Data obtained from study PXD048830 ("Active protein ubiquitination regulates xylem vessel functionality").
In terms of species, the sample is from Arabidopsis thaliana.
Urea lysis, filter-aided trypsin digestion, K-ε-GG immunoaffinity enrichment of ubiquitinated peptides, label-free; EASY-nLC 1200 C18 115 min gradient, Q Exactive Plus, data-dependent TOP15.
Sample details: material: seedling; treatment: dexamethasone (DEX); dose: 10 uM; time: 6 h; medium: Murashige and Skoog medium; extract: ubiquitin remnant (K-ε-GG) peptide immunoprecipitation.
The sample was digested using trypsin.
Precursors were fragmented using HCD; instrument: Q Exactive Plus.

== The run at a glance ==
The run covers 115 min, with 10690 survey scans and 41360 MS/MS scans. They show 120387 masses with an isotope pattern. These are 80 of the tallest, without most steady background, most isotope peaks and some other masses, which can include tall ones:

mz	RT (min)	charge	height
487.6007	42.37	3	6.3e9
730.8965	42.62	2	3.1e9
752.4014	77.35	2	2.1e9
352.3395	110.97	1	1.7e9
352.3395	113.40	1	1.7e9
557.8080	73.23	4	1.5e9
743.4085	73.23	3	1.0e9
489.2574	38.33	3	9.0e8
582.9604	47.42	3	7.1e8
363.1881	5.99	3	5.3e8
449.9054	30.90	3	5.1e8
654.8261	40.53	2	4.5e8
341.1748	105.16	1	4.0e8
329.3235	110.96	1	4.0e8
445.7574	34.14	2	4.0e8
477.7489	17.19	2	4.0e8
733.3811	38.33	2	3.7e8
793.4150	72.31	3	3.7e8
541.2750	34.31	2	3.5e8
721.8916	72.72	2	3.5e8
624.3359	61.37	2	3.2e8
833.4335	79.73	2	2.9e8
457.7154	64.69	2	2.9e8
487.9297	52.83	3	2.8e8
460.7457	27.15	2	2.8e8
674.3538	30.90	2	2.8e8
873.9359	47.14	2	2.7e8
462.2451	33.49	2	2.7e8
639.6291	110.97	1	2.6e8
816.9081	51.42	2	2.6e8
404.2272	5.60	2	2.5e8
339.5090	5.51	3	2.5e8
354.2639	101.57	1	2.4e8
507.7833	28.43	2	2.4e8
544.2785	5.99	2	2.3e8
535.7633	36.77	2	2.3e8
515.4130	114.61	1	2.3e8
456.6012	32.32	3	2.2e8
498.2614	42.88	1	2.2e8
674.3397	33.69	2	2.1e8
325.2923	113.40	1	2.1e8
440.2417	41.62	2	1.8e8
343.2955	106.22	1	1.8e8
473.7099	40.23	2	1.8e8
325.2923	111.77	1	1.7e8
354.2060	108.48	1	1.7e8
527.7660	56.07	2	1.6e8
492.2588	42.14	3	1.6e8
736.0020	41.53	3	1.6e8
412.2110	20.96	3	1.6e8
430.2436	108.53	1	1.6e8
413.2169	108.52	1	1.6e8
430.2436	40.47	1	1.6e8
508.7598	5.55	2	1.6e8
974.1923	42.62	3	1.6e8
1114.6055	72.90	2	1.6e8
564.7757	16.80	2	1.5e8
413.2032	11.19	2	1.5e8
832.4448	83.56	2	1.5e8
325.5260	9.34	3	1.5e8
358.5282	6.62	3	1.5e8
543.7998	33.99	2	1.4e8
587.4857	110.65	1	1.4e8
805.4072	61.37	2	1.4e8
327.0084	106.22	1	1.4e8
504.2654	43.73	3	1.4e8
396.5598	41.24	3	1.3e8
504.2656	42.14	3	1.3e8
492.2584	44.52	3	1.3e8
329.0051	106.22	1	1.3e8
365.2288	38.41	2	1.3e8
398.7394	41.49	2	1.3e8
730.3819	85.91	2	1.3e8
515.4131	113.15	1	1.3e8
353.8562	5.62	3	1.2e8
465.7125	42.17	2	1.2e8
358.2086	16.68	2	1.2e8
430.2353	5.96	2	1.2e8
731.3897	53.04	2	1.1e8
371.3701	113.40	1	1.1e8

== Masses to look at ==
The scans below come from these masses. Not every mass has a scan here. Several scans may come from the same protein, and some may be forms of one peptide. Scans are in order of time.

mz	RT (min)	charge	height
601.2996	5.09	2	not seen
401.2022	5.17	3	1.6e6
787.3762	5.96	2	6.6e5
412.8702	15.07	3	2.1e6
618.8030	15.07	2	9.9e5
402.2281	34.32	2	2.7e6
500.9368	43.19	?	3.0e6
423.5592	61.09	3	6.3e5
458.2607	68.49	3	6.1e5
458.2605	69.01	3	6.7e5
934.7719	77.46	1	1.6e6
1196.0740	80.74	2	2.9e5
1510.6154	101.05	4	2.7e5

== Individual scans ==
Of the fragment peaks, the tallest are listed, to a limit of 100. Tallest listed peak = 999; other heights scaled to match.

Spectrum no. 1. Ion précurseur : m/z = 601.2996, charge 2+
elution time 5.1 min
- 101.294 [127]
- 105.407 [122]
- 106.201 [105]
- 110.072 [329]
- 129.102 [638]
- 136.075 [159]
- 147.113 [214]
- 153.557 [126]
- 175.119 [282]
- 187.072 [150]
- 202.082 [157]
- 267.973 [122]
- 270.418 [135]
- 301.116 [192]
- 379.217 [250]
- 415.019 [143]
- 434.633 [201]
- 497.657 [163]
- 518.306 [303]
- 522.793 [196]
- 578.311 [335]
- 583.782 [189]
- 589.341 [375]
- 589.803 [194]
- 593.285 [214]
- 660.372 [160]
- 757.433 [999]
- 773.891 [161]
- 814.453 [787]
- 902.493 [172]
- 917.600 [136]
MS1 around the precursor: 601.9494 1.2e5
Ion assignments:
* 757.433 = y6
* 814.453 = y7
* 589.341 = y4
* 518.306 = y3
* 175.119 = y1
* 379.217 = y6^2
* 301.116 = b3
* 660.372 = y5
* 202.082 = int. NS
* 187.072 = b2
Peptide call: ADNSGPAATK[GG]R
Confidence: 0.99
Runners-up: none close
Protein: Small ribosomal subunit protein RACK1z (RACK1A, O24456)

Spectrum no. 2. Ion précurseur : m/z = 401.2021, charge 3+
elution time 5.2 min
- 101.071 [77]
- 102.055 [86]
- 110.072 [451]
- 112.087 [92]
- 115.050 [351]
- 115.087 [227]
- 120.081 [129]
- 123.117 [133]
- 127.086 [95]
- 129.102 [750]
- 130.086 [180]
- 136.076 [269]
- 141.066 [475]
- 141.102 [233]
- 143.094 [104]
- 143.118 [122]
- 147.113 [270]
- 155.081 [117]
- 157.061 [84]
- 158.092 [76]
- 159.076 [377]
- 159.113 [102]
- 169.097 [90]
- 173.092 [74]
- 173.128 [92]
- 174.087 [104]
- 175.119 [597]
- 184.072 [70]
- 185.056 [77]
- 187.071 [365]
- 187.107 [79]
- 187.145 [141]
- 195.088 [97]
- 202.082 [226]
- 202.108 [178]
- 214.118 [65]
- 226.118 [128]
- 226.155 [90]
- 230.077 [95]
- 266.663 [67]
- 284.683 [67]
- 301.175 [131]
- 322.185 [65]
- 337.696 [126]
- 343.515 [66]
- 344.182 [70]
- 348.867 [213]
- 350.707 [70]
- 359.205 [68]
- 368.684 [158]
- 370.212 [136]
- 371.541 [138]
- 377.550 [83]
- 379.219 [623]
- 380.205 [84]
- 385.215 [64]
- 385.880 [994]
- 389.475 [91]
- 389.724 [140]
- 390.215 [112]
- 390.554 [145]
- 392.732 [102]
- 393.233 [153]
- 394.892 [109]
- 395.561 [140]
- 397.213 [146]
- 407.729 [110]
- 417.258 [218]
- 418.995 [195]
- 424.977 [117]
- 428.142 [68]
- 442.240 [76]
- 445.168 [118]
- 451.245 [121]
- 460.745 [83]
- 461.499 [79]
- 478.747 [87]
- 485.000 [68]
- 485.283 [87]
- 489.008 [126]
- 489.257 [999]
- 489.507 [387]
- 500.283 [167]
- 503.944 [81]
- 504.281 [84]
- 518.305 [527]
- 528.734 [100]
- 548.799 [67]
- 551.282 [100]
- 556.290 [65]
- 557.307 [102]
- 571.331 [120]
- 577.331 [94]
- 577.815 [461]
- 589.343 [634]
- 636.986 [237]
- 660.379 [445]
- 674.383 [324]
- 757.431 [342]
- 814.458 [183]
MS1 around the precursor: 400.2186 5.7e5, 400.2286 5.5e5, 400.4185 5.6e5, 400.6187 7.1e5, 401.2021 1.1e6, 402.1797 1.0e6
Same neutral mass as scan 1, at another charge and at about the same time. Recurring here: scan 1's b2, y1, y3, y4, y5, y6, y6^2 and y7.
Ion assignments:
* 589.343 = y4
* 379.219 = y6^2
* 175.119 = y1
* 518.305 = y3
* 660.379 = y5
* 159.076 = a2
* 187.071 = b2
* 757.431 = y6
* 417.258 = y2
* 814.458 = y7
* 370.212 = y6-H2O^2
* 226.118 = int. GPA
* 451.245 = y8^2
* 571.331 = y4-H2O
* 445.168 = b5
* 407.729 = y7^2
* 112.087 = imm(R-NH3)
* 442.240 = y8-H2O^2
* 158.092 = y1-NH3
* 428.142 = b5-NH3
Peptide call: ADNSGPAATK[GG]R
Confidence: 0.99
Runners-up: none close
Protein: Small ribosomal subunit protein RACK1z (RACK1A, O24456)

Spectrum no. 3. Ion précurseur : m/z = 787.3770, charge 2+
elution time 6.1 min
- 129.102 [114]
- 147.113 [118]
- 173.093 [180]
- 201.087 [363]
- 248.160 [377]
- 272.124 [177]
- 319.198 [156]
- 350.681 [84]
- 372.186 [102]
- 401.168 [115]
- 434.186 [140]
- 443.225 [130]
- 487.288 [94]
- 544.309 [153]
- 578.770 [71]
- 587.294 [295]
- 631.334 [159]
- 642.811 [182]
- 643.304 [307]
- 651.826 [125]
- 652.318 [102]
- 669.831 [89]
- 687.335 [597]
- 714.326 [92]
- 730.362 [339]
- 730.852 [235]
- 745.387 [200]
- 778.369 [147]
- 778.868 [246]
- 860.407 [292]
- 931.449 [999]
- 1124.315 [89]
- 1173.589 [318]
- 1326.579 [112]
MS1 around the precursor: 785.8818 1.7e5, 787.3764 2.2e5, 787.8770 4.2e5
Ion assignments:
* 931.449 = y10
* 687.335 = y13^2
* 248.160 = y2
* 201.087 = b2
* 1173.589 = y11
* 643.304 = b5
* 587.294 = y11^2
* 860.407 = y9
* 778.868 = prec-NH3^2
* 745.387 = y8
* 642.811 = y12-H2O^2
* 173.093 = a2
* 272.124 = b3
* 631.334 = y7
* 319.198 = y3
* 544.309 = y6
* 778.369 = prec-H2O^2
* 443.225 = int. AEK[GG]
* 651.826 = y12^2
* 147.113 = y1
* 401.168 = b4
* 129.102 = y1-H2O
* 1326.579 = b13
* 372.186 = int. EK[GG]
* 487.288 = y5
* 714.326 = b14^2
Peptide call: AEAEK[GG]ADNSGPAATK
Confidence: 0.99
Runners-up: none close
Protein: Small ribosomal subunit protein RACK1z (RACK1A, O24456)

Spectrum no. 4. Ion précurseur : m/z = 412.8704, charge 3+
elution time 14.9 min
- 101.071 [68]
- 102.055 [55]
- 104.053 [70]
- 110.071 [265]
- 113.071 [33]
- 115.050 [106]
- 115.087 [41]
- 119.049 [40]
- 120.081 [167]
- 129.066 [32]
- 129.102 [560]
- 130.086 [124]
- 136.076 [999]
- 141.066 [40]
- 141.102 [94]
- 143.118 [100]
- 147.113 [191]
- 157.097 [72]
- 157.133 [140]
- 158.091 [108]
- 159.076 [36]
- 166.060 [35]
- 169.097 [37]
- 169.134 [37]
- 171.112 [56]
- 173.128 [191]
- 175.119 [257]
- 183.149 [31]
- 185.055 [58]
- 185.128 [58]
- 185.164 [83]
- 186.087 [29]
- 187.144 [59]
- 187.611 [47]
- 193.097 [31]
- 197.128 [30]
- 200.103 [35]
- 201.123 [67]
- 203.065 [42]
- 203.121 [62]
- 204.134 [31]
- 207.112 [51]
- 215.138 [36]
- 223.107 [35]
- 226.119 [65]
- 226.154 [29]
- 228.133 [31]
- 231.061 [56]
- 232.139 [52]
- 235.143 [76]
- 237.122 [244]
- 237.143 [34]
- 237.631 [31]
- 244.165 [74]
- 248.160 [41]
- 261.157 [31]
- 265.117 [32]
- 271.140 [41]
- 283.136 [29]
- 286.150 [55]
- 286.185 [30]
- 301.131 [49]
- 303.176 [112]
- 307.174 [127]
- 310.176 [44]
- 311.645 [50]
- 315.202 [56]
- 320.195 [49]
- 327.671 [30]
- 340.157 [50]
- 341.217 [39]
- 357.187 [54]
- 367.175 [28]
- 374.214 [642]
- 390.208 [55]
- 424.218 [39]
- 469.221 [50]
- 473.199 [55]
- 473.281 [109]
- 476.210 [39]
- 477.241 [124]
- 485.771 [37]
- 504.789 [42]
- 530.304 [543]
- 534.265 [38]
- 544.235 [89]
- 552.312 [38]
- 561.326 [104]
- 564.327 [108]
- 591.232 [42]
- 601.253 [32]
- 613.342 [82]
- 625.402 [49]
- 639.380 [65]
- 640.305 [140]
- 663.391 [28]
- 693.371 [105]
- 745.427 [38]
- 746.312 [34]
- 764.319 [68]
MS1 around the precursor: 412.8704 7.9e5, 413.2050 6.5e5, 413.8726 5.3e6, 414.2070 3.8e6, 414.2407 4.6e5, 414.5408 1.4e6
Ion assignments:
* 136.076 = imm(Y)
* 374.214 = y3
* 530.304 = y5
* 175.119 = y1
* 303.176 = y2
* 473.281 = y4
* 158.091 = y1-NH3
* 693.371 = y6
* 544.235 = b4
* 101.071 = imm(Q)
* 764.319 = b6
* 231.061 = b2
* 286.150 = y2-NH3
* 473.199 = b3
* 357.187 = y3-NH3
* 187.611 = y3^2
* 203.065 = a2
* 534.265 = int. K[GG]AYG
* 746.312 = b6-H2O
* 237.143 = y4^2
* 228.133 = int. GVA
Peptide call: DDK[GG]AYGVAQR
Confidence: 0.99
Runners-up: none close
Protein: Small ribosomal subunit protein RACK1z (RACK1A, O24456)

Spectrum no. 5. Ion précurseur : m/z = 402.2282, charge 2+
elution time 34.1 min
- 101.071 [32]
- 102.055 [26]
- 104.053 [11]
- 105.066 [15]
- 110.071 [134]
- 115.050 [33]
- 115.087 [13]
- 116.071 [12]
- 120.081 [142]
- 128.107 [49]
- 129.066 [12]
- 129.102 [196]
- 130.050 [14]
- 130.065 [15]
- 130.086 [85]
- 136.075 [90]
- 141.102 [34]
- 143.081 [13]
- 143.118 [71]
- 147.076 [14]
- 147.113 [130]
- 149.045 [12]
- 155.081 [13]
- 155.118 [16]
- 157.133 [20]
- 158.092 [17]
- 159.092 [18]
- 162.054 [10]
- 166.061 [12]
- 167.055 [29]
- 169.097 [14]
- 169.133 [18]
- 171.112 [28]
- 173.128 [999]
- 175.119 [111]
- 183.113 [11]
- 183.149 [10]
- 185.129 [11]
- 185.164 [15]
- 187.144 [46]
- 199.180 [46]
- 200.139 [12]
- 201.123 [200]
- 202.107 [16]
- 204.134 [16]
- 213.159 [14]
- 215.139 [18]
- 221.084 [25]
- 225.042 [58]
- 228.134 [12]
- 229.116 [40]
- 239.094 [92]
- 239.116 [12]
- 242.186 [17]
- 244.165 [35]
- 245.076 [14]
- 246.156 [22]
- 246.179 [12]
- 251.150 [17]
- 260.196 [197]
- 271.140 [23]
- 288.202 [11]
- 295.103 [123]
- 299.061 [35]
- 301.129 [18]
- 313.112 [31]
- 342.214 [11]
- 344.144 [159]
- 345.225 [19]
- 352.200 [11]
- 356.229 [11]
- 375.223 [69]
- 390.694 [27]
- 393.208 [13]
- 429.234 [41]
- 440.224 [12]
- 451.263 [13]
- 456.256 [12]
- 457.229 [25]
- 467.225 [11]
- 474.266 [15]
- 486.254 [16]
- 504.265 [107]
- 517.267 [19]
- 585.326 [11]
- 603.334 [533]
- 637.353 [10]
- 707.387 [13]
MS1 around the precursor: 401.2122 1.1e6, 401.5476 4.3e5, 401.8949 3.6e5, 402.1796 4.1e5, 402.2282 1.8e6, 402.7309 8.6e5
Ion assignments:
* 173.128 = a2
* 603.334 = y5
* 201.123 = b2
* 260.196 = y2
* 129.102 = y1-H2O
* 344.144 = int. VED
* 147.113 = y1
* 504.265 = y4
* 130.086 = y1-NH3
* 375.223 = y3
* 429.234 = b4
* 229.116 = int. VE
* 102.055 = imm(E)
* 457.229 = int. IVED
* 242.186 = y2-H2O
* 486.254 = y4-H2O
* 185.164 = int. IV-CO
* 213.159 = int. IV
* 245.076 = int. ED
* 585.326 = y5-H2O
* 183.113 = b2-H2O
Peptide call: SIVEDLK
Confidence: 0.98
Runners-up: none close
Protein: Small ribosomal subunit protein RACK1z (RACK1A, O24456)

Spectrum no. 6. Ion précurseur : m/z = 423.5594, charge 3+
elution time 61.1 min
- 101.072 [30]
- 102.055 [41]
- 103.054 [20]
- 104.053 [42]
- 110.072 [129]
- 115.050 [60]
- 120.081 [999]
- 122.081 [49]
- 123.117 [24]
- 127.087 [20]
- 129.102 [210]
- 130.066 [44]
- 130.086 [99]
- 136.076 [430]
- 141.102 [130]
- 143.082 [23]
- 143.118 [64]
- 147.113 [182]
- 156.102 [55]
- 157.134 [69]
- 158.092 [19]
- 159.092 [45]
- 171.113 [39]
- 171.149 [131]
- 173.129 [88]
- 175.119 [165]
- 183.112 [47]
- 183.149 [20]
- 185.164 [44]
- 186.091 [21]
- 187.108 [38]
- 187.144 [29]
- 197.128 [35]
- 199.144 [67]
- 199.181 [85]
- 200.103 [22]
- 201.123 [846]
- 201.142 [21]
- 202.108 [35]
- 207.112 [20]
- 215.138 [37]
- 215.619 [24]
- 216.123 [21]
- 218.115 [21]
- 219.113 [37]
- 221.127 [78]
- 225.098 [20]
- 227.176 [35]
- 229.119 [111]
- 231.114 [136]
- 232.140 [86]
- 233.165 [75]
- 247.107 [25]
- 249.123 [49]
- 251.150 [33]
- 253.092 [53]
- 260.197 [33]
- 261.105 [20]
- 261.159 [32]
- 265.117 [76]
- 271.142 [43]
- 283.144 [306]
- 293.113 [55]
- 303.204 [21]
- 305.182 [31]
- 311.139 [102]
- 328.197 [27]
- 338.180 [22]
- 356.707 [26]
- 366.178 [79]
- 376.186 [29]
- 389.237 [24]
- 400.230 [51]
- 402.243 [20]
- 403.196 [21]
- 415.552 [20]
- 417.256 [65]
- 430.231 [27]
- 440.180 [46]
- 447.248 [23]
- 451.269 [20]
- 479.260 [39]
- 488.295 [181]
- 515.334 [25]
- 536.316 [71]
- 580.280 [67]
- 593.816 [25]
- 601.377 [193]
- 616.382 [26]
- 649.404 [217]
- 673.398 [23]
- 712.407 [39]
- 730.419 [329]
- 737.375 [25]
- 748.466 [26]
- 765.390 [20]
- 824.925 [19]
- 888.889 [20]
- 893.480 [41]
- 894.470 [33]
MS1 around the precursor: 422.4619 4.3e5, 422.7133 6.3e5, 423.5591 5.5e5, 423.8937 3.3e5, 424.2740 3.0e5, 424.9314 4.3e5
Ion assignments:
* 120.081 = imm(F)
* 201.123 = a2
* 136.076 = imm(Y)
* 730.419 = y5
* 283.144 = int. FY-CO
* 601.377 = y4
* 488.295 = y3
* 175.119 = y1
* 229.119 = b2
* 311.139 = int. FY
* 265.117 = int. YE-CO
* 233.165 = int. IF-CO
* 417.256 = y2
* 293.113 = int. YE
* 400.230 = y2-NH3
* 440.180 = int. FYE
* 102.055 = imm(E)
* 893.480 = y6
* 712.407 = y5-H2O
* 261.159 = int. IF
* 376.186 = b3
* 356.707 = y5-H2O^2
* 447.248 = y6^2
* 158.092 = y1-NH3
Peptide call: DIFYEIAK[GG]R
Confidence: 0.99
Runners-up: none close
Protein: Ras-related protein RABF2a (RABF2A, P31582)

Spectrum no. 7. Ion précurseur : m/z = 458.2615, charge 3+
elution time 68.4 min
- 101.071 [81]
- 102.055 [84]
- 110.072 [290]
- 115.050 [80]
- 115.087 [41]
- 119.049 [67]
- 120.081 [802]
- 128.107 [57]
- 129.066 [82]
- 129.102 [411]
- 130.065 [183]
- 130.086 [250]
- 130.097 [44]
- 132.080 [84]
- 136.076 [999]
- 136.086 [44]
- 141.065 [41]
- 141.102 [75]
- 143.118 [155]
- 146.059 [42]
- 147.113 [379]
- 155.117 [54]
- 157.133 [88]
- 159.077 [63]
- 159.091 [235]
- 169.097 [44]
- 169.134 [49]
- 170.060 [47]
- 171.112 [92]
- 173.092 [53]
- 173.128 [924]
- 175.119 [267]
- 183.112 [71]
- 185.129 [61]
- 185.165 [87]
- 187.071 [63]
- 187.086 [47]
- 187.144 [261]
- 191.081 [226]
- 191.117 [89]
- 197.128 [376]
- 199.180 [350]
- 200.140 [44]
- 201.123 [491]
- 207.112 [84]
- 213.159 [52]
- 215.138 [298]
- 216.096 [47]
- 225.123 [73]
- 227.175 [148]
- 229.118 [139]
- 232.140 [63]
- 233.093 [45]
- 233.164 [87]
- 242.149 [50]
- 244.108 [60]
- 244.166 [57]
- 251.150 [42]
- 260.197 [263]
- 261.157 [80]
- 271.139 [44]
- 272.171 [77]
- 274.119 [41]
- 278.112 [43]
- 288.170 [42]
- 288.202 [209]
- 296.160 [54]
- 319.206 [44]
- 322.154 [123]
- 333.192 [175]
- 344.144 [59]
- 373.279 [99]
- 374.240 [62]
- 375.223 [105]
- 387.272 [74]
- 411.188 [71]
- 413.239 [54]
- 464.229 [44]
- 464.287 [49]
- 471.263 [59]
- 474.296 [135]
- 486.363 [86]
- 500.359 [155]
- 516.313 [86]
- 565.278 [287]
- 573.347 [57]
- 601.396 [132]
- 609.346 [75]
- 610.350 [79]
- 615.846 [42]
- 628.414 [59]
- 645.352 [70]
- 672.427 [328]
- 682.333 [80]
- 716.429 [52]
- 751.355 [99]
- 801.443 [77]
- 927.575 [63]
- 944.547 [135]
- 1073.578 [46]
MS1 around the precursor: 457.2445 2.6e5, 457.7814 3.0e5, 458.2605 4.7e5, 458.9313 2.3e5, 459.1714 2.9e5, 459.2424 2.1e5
Relative to scan 5, this peptide measures about 569.32 Da heavier. Shared peaks include that scan's b2, y1, y2 and y3. Shifted by that mass: that scan's y4 to 1073.578 (y8 here).
Ion assignments:
* 173.128 = a2
* 201.123 = b2
* 129.102 = y1-H2O
* 147.113 = y1
* 260.197 = y2
* 130.086 = y1-NH3
* 474.296 = y4
* 944.547 = y7
* 375.223 = y3
* 102.055 = imm(E)
* 183.112 = b2-H2O
* 344.144 = int. VED
* 716.429 = y5
* 1073.578 = y8
Peptide call: SIVEDLK[GG]VDLK
Confidence: 0.99
Runners-up: none close
Protein: Small ribosomal subunit protein RACK1z (RACK1A, O24456)

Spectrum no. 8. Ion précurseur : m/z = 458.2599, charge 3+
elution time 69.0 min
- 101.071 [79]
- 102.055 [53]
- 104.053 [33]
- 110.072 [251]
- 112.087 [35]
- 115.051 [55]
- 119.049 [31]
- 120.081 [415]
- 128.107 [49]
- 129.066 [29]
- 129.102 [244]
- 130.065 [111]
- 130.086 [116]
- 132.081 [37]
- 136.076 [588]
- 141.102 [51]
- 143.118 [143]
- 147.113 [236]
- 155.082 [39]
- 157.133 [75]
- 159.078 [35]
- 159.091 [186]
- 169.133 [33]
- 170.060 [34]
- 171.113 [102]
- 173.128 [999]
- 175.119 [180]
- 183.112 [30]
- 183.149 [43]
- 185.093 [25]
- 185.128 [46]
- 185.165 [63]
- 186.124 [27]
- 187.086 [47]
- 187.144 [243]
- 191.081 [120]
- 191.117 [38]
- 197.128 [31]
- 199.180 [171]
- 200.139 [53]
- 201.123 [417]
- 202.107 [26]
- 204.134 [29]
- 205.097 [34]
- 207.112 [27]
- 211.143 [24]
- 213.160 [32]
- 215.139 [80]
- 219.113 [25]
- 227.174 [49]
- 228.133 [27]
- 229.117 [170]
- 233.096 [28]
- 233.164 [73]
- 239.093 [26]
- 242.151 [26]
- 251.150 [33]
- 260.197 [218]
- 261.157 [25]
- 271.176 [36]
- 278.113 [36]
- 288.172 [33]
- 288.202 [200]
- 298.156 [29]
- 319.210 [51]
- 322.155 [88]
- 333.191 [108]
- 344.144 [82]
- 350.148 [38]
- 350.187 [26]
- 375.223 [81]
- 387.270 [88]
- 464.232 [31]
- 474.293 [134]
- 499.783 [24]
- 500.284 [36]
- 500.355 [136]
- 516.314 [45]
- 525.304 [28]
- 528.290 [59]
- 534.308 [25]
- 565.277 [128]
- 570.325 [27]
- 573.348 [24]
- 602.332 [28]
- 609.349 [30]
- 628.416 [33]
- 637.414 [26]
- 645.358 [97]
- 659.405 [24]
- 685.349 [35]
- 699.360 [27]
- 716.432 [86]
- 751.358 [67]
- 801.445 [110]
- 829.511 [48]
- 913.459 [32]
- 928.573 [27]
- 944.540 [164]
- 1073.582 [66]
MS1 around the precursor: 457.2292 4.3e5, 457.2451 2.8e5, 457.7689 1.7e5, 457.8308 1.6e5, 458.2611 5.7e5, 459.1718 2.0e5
The same precursor as scan 7. Recurring here: scan 7's b2, y1, y2, y3, y4, y5, y7 and y8.
Ion assignments:
* 173.128 = a2
* 201.123 = b2
* 129.102 = y1-H2O
* 147.113 = y1
* 260.197 = y2
* 944.540 = y7
* 474.293 = y4
* 130.086 = y1-NH3
* 716.432 = y5
* 344.144 = int. VED
* 375.223 = y3
* 1073.582 = y8
* 528.290 = y8-H2O^2
* 102.055 = imm(E)
* 829.511 = y6
* 183.112 = b2-H2O
* 570.325 = int. DLK[GG]V
* 499.783 = b8^2
Peptide call: SIVEDLK[GG]VDLK
Confidence: 0.99
Runners-up: none close
Protein: Small ribosomal subunit protein RACK1z (RACK1A, O24456)

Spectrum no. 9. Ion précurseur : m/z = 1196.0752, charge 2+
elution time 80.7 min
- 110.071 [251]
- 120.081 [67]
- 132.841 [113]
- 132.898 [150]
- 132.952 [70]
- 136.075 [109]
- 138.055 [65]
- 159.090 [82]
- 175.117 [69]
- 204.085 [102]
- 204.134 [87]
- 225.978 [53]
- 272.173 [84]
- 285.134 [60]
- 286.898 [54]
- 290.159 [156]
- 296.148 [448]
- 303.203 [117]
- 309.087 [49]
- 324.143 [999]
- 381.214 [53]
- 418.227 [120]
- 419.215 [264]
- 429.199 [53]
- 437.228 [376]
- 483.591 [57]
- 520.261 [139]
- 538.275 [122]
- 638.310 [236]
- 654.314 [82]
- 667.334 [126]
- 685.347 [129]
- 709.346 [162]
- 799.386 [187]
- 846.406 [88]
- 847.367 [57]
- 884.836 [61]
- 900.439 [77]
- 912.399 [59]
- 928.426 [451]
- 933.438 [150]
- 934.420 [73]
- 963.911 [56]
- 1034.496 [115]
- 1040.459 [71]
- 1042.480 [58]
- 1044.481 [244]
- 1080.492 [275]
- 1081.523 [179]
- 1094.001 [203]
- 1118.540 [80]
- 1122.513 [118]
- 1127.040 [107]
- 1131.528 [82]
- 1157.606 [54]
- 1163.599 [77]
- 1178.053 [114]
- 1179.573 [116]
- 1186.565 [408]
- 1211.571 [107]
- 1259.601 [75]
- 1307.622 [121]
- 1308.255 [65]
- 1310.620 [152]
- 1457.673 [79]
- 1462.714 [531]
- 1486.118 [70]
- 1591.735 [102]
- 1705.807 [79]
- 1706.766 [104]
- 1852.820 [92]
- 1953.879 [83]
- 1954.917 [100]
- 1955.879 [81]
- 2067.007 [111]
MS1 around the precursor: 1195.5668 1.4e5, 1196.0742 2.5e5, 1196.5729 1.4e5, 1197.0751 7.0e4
Ion assignments: no ion series assigned
Peptide call: no peptide assigned
Seems to contain ions of: HWITFNEPWVFSHAGYDVGK, charge 2, m/z 1195.57; its peaks: y2 204.134, y3 303.203, b2 324.143, y4 418.227, b3 437.228, b4 538.275, y6 638.310, b5 685.347, b6 799.386, y8 846.406, b7 928.426, y9 933.438, y11 1179.573, b9 1211.571, y13 1462.714, y15 1705.807, y18 2067.007

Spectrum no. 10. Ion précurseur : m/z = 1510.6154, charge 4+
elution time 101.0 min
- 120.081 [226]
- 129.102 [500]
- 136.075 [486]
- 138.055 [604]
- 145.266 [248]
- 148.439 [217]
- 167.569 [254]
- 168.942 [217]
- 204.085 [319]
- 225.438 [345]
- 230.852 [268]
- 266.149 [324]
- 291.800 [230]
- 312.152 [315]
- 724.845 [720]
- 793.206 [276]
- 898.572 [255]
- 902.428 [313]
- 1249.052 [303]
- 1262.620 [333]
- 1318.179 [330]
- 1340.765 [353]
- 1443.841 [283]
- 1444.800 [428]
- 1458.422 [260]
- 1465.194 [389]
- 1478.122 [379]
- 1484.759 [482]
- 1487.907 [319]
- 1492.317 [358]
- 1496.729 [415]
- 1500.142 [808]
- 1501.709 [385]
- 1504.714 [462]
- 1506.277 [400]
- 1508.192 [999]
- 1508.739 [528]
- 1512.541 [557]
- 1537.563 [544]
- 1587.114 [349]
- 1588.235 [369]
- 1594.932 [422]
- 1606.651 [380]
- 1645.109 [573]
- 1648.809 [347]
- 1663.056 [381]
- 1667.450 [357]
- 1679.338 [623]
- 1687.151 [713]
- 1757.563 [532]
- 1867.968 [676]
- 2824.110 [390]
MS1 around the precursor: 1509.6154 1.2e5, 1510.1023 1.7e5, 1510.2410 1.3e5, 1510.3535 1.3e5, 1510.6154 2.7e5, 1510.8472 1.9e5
Ion assignments: no ion series assigned
Peptide call: not identified

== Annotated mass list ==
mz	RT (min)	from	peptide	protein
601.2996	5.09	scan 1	ADNSGPAATK[GG]R	RACK1A
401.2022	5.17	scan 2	ADNSGPAATK[GG]R	RACK1A
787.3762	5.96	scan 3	AEAEK[GG]ADNSGPAATK	RACK1A
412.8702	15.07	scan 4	DDK[GG]AYGVAQR	RACK1A
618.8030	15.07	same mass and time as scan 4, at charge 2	DDK[GG]AYGVAQR	RACK1A
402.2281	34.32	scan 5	SIVEDLK	RACK1A
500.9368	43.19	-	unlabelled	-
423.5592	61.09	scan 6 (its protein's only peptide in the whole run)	DIFYEIAK[GG]R	RABF2A (rests on one peptide)
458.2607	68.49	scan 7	SIVEDLK[GG]VDLK	RACK1A
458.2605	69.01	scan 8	SIVEDLK[GG]VDLK	RACK1A
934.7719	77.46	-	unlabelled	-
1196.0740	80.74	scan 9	unlabelled	-
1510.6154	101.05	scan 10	unlabelled	-

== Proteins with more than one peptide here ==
- Scans 1, 2, 3, 4, 5, 7 and 8: 5 peptides of Small ribosomal subunit protein RACK1z (RACK1A, O24456). These scans cover residues 48-57 and 267-293 of its 327 residues.